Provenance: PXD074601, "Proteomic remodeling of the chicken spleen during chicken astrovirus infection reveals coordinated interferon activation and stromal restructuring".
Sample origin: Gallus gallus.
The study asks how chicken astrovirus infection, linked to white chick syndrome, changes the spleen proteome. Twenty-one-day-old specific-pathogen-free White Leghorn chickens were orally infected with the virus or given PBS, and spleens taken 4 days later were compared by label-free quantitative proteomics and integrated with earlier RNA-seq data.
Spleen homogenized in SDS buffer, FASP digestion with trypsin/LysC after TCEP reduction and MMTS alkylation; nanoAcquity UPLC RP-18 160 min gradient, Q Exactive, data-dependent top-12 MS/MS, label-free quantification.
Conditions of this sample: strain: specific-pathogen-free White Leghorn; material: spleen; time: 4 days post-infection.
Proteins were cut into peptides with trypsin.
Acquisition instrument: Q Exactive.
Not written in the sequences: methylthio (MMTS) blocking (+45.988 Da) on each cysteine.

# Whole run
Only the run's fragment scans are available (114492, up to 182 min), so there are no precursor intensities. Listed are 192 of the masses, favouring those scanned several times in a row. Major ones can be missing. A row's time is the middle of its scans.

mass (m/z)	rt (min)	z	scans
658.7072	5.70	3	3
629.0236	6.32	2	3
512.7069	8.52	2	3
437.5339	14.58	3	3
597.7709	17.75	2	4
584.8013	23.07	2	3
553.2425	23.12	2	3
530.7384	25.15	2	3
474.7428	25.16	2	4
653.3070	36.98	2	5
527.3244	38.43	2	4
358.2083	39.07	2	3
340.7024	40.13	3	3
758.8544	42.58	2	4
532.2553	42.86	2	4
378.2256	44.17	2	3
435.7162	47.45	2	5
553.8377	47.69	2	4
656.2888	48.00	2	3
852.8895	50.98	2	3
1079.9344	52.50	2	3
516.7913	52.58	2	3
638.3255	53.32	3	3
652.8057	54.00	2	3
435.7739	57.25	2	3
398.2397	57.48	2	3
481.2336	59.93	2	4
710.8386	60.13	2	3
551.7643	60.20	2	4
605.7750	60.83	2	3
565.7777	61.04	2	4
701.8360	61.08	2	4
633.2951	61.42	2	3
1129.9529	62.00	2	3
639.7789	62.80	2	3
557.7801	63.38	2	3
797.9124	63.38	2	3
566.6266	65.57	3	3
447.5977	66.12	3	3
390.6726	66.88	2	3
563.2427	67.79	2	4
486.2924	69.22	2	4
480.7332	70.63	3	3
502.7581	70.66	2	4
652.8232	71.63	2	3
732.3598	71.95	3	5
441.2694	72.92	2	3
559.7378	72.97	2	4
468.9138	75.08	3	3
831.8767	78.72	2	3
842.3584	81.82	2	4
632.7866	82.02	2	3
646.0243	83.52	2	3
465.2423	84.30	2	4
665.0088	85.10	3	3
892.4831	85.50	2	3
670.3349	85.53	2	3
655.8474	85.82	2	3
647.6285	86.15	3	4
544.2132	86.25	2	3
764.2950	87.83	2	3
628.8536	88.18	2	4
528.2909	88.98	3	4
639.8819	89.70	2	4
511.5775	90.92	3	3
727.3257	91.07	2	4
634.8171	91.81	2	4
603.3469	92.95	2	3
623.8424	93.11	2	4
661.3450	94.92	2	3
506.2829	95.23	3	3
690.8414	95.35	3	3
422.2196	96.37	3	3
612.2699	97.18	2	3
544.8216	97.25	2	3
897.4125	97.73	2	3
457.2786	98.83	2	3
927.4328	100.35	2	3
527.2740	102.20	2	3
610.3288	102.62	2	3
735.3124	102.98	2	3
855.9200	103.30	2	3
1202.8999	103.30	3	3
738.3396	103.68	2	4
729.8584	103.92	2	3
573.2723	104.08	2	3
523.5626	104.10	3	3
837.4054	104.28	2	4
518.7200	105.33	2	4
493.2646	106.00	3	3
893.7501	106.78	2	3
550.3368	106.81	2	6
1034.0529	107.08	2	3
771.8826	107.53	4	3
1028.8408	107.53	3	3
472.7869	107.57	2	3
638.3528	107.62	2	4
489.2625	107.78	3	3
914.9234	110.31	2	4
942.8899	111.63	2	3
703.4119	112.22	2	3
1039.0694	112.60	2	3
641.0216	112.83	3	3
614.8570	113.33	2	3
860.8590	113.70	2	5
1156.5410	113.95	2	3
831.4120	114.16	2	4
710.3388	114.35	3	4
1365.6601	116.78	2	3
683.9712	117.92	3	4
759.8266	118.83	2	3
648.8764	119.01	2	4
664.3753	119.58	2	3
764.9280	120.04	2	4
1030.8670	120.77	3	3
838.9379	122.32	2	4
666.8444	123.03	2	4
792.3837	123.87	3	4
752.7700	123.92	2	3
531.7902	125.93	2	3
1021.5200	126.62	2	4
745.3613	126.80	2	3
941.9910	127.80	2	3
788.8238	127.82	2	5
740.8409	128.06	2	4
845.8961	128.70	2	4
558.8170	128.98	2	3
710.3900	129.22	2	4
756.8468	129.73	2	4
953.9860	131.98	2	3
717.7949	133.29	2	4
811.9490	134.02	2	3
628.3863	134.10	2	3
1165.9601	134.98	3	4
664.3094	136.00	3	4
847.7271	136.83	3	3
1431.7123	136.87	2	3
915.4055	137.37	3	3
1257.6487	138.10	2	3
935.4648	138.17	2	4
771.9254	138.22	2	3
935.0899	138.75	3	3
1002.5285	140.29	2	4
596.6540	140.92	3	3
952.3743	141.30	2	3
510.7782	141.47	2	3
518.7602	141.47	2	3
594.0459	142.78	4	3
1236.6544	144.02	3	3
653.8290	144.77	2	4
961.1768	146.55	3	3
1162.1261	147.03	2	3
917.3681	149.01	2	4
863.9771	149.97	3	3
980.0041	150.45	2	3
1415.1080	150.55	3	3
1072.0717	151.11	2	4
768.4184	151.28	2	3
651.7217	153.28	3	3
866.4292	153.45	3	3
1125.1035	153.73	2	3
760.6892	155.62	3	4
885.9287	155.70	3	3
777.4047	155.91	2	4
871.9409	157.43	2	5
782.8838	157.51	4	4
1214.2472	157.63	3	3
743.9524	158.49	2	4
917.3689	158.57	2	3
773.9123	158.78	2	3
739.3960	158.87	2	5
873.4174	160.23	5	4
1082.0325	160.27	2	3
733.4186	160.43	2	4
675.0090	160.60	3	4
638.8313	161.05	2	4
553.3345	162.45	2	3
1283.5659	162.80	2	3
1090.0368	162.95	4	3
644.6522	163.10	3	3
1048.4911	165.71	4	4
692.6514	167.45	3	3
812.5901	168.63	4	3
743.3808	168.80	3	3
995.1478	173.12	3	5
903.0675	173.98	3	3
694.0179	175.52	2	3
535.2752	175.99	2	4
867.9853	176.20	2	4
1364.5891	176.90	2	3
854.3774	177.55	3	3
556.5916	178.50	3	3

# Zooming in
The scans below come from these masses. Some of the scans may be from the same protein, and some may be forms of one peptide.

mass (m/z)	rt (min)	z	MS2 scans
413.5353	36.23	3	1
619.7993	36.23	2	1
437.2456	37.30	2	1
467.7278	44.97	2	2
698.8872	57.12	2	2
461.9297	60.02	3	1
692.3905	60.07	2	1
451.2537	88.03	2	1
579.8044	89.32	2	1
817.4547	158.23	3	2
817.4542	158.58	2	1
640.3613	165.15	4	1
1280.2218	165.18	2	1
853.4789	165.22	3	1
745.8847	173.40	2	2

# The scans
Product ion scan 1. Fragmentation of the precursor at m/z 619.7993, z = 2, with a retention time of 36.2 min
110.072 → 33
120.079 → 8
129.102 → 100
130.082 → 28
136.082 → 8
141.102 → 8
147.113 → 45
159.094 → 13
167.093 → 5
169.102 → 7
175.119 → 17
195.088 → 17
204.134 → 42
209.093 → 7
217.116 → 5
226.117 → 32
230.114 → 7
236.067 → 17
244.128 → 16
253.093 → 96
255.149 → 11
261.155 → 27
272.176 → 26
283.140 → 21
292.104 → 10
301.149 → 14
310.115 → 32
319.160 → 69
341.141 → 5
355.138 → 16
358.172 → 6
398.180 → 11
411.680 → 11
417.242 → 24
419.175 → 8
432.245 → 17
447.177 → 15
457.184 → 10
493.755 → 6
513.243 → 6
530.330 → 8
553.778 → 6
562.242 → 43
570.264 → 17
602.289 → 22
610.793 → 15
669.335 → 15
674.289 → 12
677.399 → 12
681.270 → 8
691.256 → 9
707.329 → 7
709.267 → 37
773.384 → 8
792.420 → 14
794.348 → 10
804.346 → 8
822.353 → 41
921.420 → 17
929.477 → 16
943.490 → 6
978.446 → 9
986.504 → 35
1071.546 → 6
Matched peaks:
  147.113 y1 +K
  261.155 y2 +N
  417.242 y4 +VG
  530.330 y5 +L
  677.399 y6 +F
  792.420 y7 +D
  929.477 y8 +H
  986.504 y9 +G
  493.755 y9^2+
  253.093 b2 +DH
  310.115 b3 +G
  447.177 b4 +H
  709.267 b6 +DF
  355.138 b6^2+
  822.353 b7 +L
  411.680 b7^2+
  921.420 b8 +V
  978.446 b9 +G
  129.102 y1-H2O
  244.128 y2-NH3
  301.149 y3-NH3
  553.778 y10-NH3^2+
  292.104 b3-H2O
  691.256 b6-H2O
  804.346 b7-H2O
  681.270 a6
  610.793 precursor-H2O^2+
  167.093 int HG-CO
  195.088 int HG
  457.184 int GHDF
  513.243 int HDFL
  110.072 imm(H)
  120.079 imm(F)
Best match: DHGHDFLVGNK
Estimated probability: 99%
Also possible: none
Source protein: glutathione transferase (LOC395611, A0A1D5NT70)

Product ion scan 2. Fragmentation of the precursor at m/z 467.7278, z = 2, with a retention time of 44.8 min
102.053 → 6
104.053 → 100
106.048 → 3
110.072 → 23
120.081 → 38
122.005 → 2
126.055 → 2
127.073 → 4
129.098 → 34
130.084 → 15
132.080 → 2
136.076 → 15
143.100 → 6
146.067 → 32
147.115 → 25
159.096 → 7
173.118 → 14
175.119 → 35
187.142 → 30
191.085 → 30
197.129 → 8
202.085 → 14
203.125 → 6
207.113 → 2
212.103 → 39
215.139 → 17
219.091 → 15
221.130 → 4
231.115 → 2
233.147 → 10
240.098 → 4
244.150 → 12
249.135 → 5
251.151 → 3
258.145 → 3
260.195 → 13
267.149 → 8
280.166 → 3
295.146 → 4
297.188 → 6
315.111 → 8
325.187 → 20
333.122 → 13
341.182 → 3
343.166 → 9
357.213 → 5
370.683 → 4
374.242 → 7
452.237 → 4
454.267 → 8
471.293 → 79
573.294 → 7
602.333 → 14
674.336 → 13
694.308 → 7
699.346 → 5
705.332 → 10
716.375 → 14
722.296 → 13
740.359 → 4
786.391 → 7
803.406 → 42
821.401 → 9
Matched peaks:
  147.115 y1 +K
  260.195 y2 +I
  374.242 y3 +N
  471.293 y4 +P
  602.333 y5 +M
  716.375 y6 +N
  803.406 y7 +S
  333.122 b3 +MSN
  130.084 y1-NH3
  357.213 y3-NH3
  454.267 y4-NH3
  699.346 y6-NH3
  315.111 b3-H2O
  191.085 a2
  212.103 int PN
  325.187 int PNI
  104.053 imm(M)
Best match: MSNMPNIK
Estimated probability: 99%
Also possible: none
Source protein: glutathione transferase (LOC395611, A0A1D5NT70)

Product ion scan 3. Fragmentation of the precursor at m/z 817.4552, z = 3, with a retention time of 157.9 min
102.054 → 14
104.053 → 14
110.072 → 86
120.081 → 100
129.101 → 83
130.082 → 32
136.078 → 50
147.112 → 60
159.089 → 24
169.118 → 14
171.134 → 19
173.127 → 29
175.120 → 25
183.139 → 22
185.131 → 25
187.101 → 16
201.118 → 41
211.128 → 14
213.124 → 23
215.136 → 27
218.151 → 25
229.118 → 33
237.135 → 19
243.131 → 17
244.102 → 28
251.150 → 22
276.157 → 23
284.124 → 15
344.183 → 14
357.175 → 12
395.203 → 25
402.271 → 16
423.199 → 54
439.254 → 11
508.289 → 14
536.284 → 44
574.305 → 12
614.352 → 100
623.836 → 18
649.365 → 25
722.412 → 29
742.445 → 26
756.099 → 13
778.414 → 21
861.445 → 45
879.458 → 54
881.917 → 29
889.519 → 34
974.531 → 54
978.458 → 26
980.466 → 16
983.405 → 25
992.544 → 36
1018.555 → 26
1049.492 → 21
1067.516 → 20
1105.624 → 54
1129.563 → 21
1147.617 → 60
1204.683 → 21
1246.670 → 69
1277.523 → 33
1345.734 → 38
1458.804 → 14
Matched peaks:
  147.112 y1 +K
  218.151 y2 +A
  402.271 y4 +AL
  614.352 y6 +PD
  742.445 y7 +K
  889.519 y8 +F
  1018.555 y9 +E
  1147.617 y10 +E
  574.305 y10^2+
  1246.670 y11 +V
  623.836 y11^2+
  1345.734 y12 +V
  1458.804 y13 +L
  722.412 y19^3+
  423.199 b4
  536.284 b5 +L
  649.365 b6 +L
  778.414 b7 +E
  879.458 b8 +T
  992.544 b9 +I
  1105.624 b10 +L
  1204.683 b11 +V
  861.445 b8-H2O
  974.531 b9-H2O
  395.203 a4
  508.289 a5
  229.118 int VE
  237.135 int VH
  251.150 int HL
  284.124 int PDA
  344.183 int LET
  102.054 imm(E)
  110.072 imm(H)
  120.081 imm(F)
Best match: ADVHLLETILVVEEFKPDALAK
Estimated probability: 99%
Also possible: none
Source protein: a variant or close relative of glutathione transferase (LOC395611, A0A1D5NT70)

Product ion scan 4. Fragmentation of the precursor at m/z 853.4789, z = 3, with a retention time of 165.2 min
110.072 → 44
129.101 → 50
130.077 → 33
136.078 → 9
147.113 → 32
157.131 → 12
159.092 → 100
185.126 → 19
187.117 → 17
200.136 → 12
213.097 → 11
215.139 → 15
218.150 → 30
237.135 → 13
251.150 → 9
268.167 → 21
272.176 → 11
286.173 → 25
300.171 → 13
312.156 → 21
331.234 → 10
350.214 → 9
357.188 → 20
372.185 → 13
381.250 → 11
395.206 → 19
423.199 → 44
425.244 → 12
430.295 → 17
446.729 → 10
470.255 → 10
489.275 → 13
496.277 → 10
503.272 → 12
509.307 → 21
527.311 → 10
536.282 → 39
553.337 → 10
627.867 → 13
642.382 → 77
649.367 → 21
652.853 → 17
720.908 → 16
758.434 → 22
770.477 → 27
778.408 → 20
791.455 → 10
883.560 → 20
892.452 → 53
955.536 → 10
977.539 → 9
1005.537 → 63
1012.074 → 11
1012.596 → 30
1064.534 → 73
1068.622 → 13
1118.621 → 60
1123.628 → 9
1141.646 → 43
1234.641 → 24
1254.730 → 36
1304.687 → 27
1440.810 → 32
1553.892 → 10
Matched peaks:
  147.113 y1 +K
  218.150 y2 +A
  331.234 y3 +L
  642.382 y6 +PDV
  770.477 y7 +K
  883.560 y8 +L
  1012.596 y9 +E
  1141.646 y10 +E
  1254.730 y11 +L
  627.867 y11^2+
  1440.810 y12 +W
  720.908 y12^2+
  1553.892 y13 +L
  955.536 y16^2+ +ENI
  1012.074 y17^2+ +L
  1068.622 y18^2+ +L
  758.434 y19^3+ +H
  791.455 y20^3+ +V
  423.199 b4
  536.282 b5 +L
  649.367 b6 +L
  778.408 b7 +E
  892.452 b8 +N
  446.729 b8^2+
  1005.537 b9 +I
  503.272 b9^2+
  1118.621 b10 +L
  652.853 b11^2+ +W
  129.101 y1-H2O
  1123.628 y10-H2O
  395.206 a4
  977.539 a9
  185.126 int LA
  237.135 int VH
  251.150 int HL
  272.176 int LW-CO
  300.171 int LW
  312.156 int PDV
  496.277 int PDVLA
  110.072 imm(H)
  159.092 imm(W)
Best match: ADVHLLENILWLEELKPDVLAK
Estimated probability: 99%
Also possible: none
Source protein: glutathione transferase (LOC395611, A0A1D5NT70)

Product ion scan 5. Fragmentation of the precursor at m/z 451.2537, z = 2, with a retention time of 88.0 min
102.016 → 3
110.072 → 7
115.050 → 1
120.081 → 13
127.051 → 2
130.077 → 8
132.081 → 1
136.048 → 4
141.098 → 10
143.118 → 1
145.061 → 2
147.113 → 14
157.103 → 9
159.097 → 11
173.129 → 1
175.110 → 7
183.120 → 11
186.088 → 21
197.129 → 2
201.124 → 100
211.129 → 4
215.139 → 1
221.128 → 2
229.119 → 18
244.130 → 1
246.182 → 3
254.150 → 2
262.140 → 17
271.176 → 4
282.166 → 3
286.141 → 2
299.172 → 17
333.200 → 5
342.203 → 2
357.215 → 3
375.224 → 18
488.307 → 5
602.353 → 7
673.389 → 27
Matched peaks:
  147.113 y1 +K
  262.140 y2 +D
  375.224 y3 +L
  488.307 y4 +I
  602.353 y5 +N
  673.389 y6 +A
  229.119 b2 +DL
  244.130 y2-H2O
  357.215 y3-H2O
  201.124 a2
  186.088 int AN
  299.172 int LAN
  342.203 int ILD
Best match: DLANILDK
Estimated probability: 98%
Also possible: none
Source protein: glutathione transferase (LOC395611, A0A1D5NT70)

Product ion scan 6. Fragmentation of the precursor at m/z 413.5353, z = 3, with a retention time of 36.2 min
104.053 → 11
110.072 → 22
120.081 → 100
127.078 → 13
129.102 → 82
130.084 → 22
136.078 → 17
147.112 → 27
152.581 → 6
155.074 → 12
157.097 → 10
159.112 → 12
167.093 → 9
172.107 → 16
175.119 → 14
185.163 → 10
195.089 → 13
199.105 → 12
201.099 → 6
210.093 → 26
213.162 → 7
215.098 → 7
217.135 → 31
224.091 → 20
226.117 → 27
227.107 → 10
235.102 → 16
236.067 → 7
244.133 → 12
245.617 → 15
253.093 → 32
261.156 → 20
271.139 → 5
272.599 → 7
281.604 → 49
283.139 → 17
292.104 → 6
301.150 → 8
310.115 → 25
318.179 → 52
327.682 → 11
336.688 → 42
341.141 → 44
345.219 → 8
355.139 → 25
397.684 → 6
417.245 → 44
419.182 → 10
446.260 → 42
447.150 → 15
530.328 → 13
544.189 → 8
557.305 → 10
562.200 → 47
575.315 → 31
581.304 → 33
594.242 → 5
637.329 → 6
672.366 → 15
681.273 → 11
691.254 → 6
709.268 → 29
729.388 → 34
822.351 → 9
The same neutral mass as scan 1, at another charge and at about the same time. The peaks in common include scan 1's b3, b6, b6^2+, b7, y1, y2, y4 and y5.
Matched peaks:
  147.112 y1 +K
  261.156 y2 +N
  318.179 y3 +G
  417.245 y4 +V
  530.328 y5 +L
  253.093 b2 +DH
  310.115 b3 +G
  224.091 b4^2+ +H
  562.200 b5 +D
  281.604 b5^2+
  709.268 b6 +F
  355.139 b6^2+
  822.351 b7 +L
  129.102 y1-H2O
  130.084 y1-NH3
  244.133 y2-NH3
  301.150 y3-NH3
  292.104 b3-H2O
  544.189 b5-H2O
  272.599 b5-H2O^2+
  691.254 b6-H2O
  681.273 a6
  157.097 int VG
  167.093 int HG-CO
  195.089 int HG
  213.162 int LV
  271.139 int VGN
  110.072 imm(H)
  120.081 imm(F)
Best match: DHGHDFLVGNK
Estimated probability: 99%
Also possible: none
Source protein: glutathione transferase (LOC395611, A0A1D5NT70)

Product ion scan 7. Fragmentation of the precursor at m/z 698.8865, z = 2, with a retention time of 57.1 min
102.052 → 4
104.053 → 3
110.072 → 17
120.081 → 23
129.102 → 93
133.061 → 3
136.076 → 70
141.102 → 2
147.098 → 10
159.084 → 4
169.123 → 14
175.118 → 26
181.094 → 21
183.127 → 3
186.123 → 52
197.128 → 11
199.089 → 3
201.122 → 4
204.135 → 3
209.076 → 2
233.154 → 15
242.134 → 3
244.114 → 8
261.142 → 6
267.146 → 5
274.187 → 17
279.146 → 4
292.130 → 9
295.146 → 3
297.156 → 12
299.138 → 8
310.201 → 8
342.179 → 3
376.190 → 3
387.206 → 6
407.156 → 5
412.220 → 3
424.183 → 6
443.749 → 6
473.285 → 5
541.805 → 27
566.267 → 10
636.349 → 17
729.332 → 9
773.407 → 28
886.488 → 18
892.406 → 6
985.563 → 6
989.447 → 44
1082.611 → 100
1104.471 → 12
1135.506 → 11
Matched peaks:
  175.118 y1 +R
  473.285 y4 +ANI
  636.349 y5 +Y
  773.407 y6 +H
  387.206 y6^2+
  886.488 y7 +L
  443.749 y7^2+
  985.563 y8 +V
  1082.611 y9 +P
  541.805 y9^2+
  412.220 b4
  297.156 b3-H2O
  186.123 int GK
  197.128 int PV
  110.072 imm(H)
  136.076 imm(Y)
Best match: [Acetyl]-SGKPVLHYANIR
Estimated probability: 98%
Also possible: none
Source protein: glutathione transferase (LOC395611, A0A1D5NT70)

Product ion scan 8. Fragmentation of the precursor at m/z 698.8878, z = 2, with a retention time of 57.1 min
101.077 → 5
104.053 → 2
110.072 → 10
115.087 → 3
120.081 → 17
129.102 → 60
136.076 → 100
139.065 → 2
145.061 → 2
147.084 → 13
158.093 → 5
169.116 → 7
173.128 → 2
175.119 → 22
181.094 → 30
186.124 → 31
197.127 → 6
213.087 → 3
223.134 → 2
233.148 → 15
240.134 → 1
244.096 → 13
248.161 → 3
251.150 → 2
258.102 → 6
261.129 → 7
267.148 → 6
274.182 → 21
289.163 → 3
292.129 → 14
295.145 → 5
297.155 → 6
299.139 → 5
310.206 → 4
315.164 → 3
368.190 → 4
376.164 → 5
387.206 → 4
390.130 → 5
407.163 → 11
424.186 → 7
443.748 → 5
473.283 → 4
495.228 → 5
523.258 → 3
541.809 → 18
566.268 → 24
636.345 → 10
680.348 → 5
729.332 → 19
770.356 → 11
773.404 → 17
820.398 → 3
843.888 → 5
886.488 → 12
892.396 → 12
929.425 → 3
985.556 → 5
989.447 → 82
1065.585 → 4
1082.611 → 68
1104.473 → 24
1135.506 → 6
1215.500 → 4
The same precursor as scan 7 and at about the same time. Shared peaks include scan 7's y5, y6, y6^2+, y7, y7^2+, y8, y9 and y9^2+.
Matched peaks:
  175.119 y1 +R
  473.283 y4 +ANI
  636.345 y5 +Y
  773.404 y6 +H
  387.206 y6^2+
  886.488 y7 +L
  443.748 y7^2+
  985.556 y8 +V
  1082.611 y9 +P
  541.809 y9^2+
  315.164 b3 +[Acetyl]-SGK
  158.093 y1-NH3
  1065.585 y9-NH3
  297.155 b3-H2O
  110.072 imm(H)
  136.076 imm(Y)
Best match: [Acetyl]-SGKPVLHYANIR
Estimated probability: 90%
Also possible: SGK[Acetyl]PVLHYANIR [5%]
Localization is not certain.
Source protein: glutathione transferase (LOC395611, A0A1D5NT70)

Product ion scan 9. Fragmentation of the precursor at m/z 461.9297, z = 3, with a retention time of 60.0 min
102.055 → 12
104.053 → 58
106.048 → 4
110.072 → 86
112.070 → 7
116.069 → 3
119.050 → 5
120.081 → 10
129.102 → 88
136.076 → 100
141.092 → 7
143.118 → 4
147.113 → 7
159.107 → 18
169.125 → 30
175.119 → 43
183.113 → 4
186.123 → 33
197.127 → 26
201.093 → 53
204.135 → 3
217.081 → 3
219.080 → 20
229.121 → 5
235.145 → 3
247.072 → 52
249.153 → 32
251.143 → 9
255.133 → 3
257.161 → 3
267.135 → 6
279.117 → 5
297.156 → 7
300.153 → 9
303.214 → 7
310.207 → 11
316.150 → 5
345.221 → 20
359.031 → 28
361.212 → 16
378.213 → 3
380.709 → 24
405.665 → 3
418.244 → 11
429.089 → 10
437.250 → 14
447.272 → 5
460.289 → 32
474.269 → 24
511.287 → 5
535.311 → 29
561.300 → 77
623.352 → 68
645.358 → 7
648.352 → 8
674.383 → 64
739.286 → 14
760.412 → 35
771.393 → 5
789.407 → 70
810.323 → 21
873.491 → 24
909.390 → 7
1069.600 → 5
Matched peaks:
  175.119 y1 +R
  460.289 y4 +VSV
  623.352 y5 +Y
  760.412 y6 +H
  380.709 y6^2+
  873.491 y7 +L
  437.250 y7^2+
  535.311 y9^2+ +PV
  511.287 b5
  257.161 y2-NH3
  297.156 b3-H2O
  102.055 a1
  447.272 int PVLH
  110.072 imm(H)
  136.076 imm(Y)
Best match: [Acetyl]-SGKPVLHYVSVR
Estimated probability: 90%
Also possible: SGK[Acetyl]PVLHYVSVR [10%]
Localization is not certain.
Source protein: a variant or close relative of glutathione transferase (LOC395611, A0A1D5NT70)
Probable co-eluting peptide: YLAEVACGDDRK (3+, m/z 462.54): y1 147.113, y2 303.214, y3 418.244, y6 739.286, y7 810.323, y8 909.390

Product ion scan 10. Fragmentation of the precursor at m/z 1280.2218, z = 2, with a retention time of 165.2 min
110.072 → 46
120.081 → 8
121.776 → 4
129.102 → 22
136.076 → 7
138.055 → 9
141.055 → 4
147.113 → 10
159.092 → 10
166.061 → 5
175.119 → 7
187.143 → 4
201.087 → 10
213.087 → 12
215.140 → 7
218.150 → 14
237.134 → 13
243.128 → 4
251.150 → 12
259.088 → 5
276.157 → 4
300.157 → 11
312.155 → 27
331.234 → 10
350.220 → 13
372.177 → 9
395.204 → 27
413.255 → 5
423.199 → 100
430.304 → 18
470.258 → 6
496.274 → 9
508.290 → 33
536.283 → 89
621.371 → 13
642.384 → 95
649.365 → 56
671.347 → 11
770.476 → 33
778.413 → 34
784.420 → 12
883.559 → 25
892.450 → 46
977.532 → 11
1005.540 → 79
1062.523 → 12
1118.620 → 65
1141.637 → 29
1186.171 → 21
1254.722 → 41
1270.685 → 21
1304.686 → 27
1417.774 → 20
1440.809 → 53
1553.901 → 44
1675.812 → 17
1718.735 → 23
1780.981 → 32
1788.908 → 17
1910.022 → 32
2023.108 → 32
Matched peaks:
  147.113 y1 +K
  218.150 y2 +A
  331.234 y3 +L
  430.304 y4 +V
  642.384 y6 +PD
  770.476 y7 +K
  883.559 y8 +L
  1141.637 y10 +EE
  1254.722 y11 +L
  1440.809 y12 +W
  1553.901 y13 +L
  423.199 b4
  536.283 b5 +L
  649.365 b6 +L
  778.413 b7 +E
  892.450 b8 +N
  1005.540 b9 +I
  1118.620 b10 +L
  1304.686 b11 +W
  1417.774 b12 +L
  129.102 y1-H2O
  395.204 a4
  508.290 a5
  621.371 a6
  213.087 int PD
  237.134 int VH
  251.150 int HL
  312.155 int PDV
  350.220 int VHL
  372.177 int LEE
  413.255 int ILW
  470.258 int LLEN
  496.274 int PDVLA
  110.072 imm(H)
  159.092 imm(W)
Best match: ADVHLLENILWLEELKPDVLAK isolated at M+1
Estimated probability: 99%
Also possible: none
Source protein: glutathione transferase (LOC395611, A0A1D5NT70)

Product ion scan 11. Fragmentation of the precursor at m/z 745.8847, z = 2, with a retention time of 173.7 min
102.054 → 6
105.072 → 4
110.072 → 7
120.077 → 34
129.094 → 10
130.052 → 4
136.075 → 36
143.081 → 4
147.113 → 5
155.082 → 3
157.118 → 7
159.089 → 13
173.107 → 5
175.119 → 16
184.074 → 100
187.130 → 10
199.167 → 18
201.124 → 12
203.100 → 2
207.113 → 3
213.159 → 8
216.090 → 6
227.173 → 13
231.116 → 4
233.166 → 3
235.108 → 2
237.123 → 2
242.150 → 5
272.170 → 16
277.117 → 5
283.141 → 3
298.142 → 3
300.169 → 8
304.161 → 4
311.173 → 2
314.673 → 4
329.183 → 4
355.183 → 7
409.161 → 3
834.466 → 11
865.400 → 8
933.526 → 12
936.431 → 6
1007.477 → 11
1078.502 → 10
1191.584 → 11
Matched peaks:
  175.119 y1 +R
  304.161 y2 +E
  865.400 y7
  936.431 y8 +A
  1007.477 y9 +A
  1078.502 y10 +A
  1191.584 y11 +L
  300.169 b2 +WL
  272.170 a2
  102.054 imm(E)
  159.089 imm(W)
Best match: WLLAAAGVEFEER
Estimated probability: 99%
Also possible: none
Source protein: glutathione transferase (LOC395611, A0A1D5NT70)

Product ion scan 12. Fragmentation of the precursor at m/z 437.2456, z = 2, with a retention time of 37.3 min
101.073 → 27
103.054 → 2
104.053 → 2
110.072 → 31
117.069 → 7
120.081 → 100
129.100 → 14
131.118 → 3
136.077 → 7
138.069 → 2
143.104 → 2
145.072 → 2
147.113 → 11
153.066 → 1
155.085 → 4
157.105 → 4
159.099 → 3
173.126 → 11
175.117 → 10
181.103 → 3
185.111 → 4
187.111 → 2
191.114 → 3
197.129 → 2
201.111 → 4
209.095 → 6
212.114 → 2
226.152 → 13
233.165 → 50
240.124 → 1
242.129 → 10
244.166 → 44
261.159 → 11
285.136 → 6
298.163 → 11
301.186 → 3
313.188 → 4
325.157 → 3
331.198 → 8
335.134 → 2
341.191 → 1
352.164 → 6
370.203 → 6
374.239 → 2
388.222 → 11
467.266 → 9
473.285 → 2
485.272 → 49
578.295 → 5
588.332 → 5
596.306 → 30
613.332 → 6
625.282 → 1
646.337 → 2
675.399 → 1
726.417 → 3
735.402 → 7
Matched peaks:
  147.113 y1 +K
  244.166 y2 +P
  331.198 y3 +S
  388.222 y4 +G
  485.272 y5 +P
  613.332 y6 +Q
  726.417 y7 +L
  261.159 b2 +FL
  313.188 y3-H2O
  467.266 y5-H2O
  596.306 y6-NH3
  298.163 y6-H2O^2+
  233.165 a2
  120.081 imm(F)
Best match: FLQPGSPK
Estimated probability: 99%
Also possible: none
Source protein: glutathione transferase (LOC395611, A0A1D5NT70)

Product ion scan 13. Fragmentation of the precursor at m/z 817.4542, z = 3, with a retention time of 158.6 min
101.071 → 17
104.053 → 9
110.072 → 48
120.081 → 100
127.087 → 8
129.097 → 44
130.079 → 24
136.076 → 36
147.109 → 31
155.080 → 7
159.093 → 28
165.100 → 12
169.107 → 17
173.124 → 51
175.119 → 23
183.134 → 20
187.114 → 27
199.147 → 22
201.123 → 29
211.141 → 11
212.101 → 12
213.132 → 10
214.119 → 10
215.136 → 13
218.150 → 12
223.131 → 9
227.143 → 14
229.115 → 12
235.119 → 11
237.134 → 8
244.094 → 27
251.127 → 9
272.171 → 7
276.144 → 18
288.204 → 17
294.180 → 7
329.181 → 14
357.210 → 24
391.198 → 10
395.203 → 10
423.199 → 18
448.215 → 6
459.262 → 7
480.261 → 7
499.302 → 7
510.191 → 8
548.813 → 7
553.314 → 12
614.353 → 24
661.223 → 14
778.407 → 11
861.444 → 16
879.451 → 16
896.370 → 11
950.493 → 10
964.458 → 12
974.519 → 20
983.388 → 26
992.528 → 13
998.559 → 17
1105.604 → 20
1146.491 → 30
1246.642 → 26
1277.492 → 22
The same precursor as scan 3. Recurring here: scan 3's b4, b7, b8, b9, b10, y2 and y6.
Matched peaks:
  218.150 y2 +AK
  614.353 y6
  423.199 b4
  212.101 b4^2+
  778.407 b7 +LLE
  879.451 b8 +T
  992.528 b9 +I
  1105.604 b10 +L
  553.314 b10^2+
  201.123 y2-NH3
  861.444 b8-H2O
  974.519 b9-H2O
  395.203 a4
  110.072 imm(H)
  120.081 imm(F)
Best match: ADVHLLETILVVEEFKPDALAK
Estimated probability: 90%
Also possible: none
Source protein: a variant or close relative of glutathione transferase (LOC395611, A0A1D5NT70)

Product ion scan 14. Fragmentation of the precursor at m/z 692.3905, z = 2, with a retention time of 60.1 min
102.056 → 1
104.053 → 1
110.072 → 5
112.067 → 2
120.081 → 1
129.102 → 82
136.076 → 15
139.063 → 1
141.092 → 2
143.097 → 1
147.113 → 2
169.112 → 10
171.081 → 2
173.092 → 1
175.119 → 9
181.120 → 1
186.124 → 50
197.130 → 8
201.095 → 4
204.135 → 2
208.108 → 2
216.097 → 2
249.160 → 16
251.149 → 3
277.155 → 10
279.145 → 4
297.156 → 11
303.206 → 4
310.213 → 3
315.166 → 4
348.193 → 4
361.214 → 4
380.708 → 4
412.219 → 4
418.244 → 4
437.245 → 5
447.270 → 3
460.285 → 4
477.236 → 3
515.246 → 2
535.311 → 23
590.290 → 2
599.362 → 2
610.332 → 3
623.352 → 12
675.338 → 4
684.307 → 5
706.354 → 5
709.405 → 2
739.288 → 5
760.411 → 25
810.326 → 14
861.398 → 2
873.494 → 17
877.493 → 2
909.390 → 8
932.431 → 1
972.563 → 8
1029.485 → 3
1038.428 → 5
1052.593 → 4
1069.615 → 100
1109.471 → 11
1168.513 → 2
Same neutral mass as scan 9, at another charge and at about the same time. Recurring here: that scan's y1, y4, y5, y6, y6^2+, y7 and y9^2+.
Matched peaks:
  175.119 y1 +R
  460.285 y4 +VSV
  623.352 y5 +Y
  760.411 y6 +H
  380.708 y6^2+
  873.494 y7 +L
  972.563 y8 +V
  1069.615 y9 +P
  535.311 y9^2+
  599.362 y10^2+ +K
  315.166 b3 +[Acetyl]-SGK
  412.219 b4 +P
  1052.593 y9-NH3
  297.156 b3-H2O
  102.056 a1
  186.124 int GK
  197.130 int PV
  251.149 int LH
  310.213 int PVL
  447.270 int PVLH
  610.332 int PVLHY
  709.405 int PVLHYV
  110.072 imm(H)
  136.076 imm(Y)
Best match: [Acetyl]-SGKPVLHYVSVR
Estimated probability: 99%
Also possible: none
Source protein: a variant or close relative of glutathione transferase (LOC395611, A0A1D5NT70)

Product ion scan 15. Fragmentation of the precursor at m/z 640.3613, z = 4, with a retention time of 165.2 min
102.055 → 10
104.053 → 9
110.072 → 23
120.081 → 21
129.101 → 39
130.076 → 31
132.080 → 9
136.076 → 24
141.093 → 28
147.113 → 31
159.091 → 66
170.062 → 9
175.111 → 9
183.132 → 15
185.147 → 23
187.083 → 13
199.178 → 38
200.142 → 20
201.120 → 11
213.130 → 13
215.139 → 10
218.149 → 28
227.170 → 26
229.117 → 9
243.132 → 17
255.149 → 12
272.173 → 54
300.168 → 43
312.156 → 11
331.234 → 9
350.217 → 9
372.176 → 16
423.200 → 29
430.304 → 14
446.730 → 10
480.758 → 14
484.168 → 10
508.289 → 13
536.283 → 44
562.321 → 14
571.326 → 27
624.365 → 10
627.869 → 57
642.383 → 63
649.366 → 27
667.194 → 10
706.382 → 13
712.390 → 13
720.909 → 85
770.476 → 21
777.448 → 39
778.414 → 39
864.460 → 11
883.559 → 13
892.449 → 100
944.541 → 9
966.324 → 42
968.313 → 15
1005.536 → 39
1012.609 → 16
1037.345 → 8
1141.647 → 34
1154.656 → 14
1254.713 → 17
Same neutral mass as scan 4, in a different charge state and at about the same time. Shared peaks include that scan's y3, y6, y7, y8, y9, y10, y11^2+ and y12^2+.
Matched peaks:
  147.113 y1 +K
  218.149 y2 +A
  331.234 y3 +L
  430.304 y4 +V
  642.383 y6 +PD
  770.476 y7 +K
  883.559 y8 +L
  1012.609 y9 +E
  1141.647 y10 +E
  571.326 y10^2+
  627.869 y11^2+ +L
  720.909 y12^2+ +W
  777.448 y13^2+ +L
  423.200 b4
  536.283 b5 +L
  649.366 b6 +L
  778.414 b7 +E
  892.449 b8 +N
  446.730 b8^2+
  1005.536 b9 +I
  129.101 y1-H2O
  201.120 y2-NH3
  624.365 y6-H2O
  562.321 y10-H2O^2+
  712.390 y12-NH3^2+
  508.289 a5
  864.460 a8
  215.139 int LE-CO
  243.132 int LE
  272.173 int LW-CO
  300.168 int LW
  312.156 int PDV
  350.217 int VHL
  372.176 int LEE
  102.055 imm(E)
  110.072 imm(H)
  159.091 imm(W)
Best match: ADVHLLENILWLEELKPDVLAK
Estimated probability: 99%
Also possible: none
Source protein: glutathione transferase (LOC395611, A0A1D5NT70)

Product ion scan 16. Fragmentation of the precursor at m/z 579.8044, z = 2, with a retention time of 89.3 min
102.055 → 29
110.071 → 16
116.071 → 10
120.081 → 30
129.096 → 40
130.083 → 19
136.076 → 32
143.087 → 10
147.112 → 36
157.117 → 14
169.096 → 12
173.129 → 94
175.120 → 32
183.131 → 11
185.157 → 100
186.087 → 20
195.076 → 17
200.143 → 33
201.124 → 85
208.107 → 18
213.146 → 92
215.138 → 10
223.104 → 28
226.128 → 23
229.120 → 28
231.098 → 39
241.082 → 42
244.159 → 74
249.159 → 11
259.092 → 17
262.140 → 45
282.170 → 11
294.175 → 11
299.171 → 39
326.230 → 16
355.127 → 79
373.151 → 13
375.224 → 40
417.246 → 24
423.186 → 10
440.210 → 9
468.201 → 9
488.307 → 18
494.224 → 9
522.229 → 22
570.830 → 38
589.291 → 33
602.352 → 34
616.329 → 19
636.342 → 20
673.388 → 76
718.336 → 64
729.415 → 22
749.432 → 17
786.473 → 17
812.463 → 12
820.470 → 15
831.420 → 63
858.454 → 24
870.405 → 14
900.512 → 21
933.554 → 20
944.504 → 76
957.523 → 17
Matched peaks:
  147.112 y1 +K
  262.140 y2 +D
  375.224 y3 +L
  488.307 y4 +I
  602.352 y5 +N
  673.388 y6 +A
  786.473 y7 +L
  900.512 y8 +N
  259.092 b2 +EE
  241.082 b2-H2O
  355.127 b3-H2O
  102.055 a1
  231.098 a2
  299.171 int NLA
Best match: EENLANILDK
Estimated probability: 99%
Also possible: none
Source protein: a variant or close relative of glutathione transferase (LOC395611, A0A1D5NT70)

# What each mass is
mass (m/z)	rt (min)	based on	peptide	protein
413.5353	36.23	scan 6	DHGHDFLVGNK	glutathione transferase (A0A1D5NT70)
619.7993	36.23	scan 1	DHGHDFLVGNK	glutathione transferase (A0A1D5NT70)
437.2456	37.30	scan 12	FLQPGSPK	glutathione transferase (A0A1D5NT70)
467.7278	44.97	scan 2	MSNMPNIK	glutathione transferase (A0A1D5NT70)
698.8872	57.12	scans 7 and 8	[Acetyl]-SGKPVLHYANIR	glutathione transferase (A0A1D5NT70)
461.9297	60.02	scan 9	[Acetyl]-SGKPVLHYVSVR (site uncertain)	a variant or close relative of glutathione transferase (A0A1D5NT70)
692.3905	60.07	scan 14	[Acetyl]-SGKPVLHYVSVR	a variant or close relative of glutathione transferase (A0A1D5NT70)
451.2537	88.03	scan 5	DLANILDK	glutathione transferase (A0A1D5NT70)
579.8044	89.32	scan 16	EENLANILDK	a variant or close relative of glutathione transferase (A0A1D5NT70)
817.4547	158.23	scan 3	ADVHLLETILVVEEFKPDALAK	a variant or close relative of glutathione transferase (A0A1D5NT70)
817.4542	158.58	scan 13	ADVHLLETILVVEEFKPDALAK	a variant or close relative of glutathione transferase (A0A1D5NT70)
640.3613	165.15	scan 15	ADVHLLENILWLEELKPDVLAK	glutathione transferase (A0A1D5NT70)
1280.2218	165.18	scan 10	ADVHLLENILWLEELKPDVLAK isolated at M+1	glutathione transferase (A0A1D5NT70)
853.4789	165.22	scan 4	ADVHLLENILWLEELKPDVLAK	glutathione transferase (A0A1D5NT70)
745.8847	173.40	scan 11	WLLAAAGVEFEER	glutathione transferase (A0A1D5NT70)

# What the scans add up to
- Scans 1, 2, 3, 4, 5, 6, 7, 8, 9, 10, 11, 12, 13, 14, 15 and 16: 10 peptides of glutathione transferase (LOC395611, A0A1D5NT70) or of its close relatives.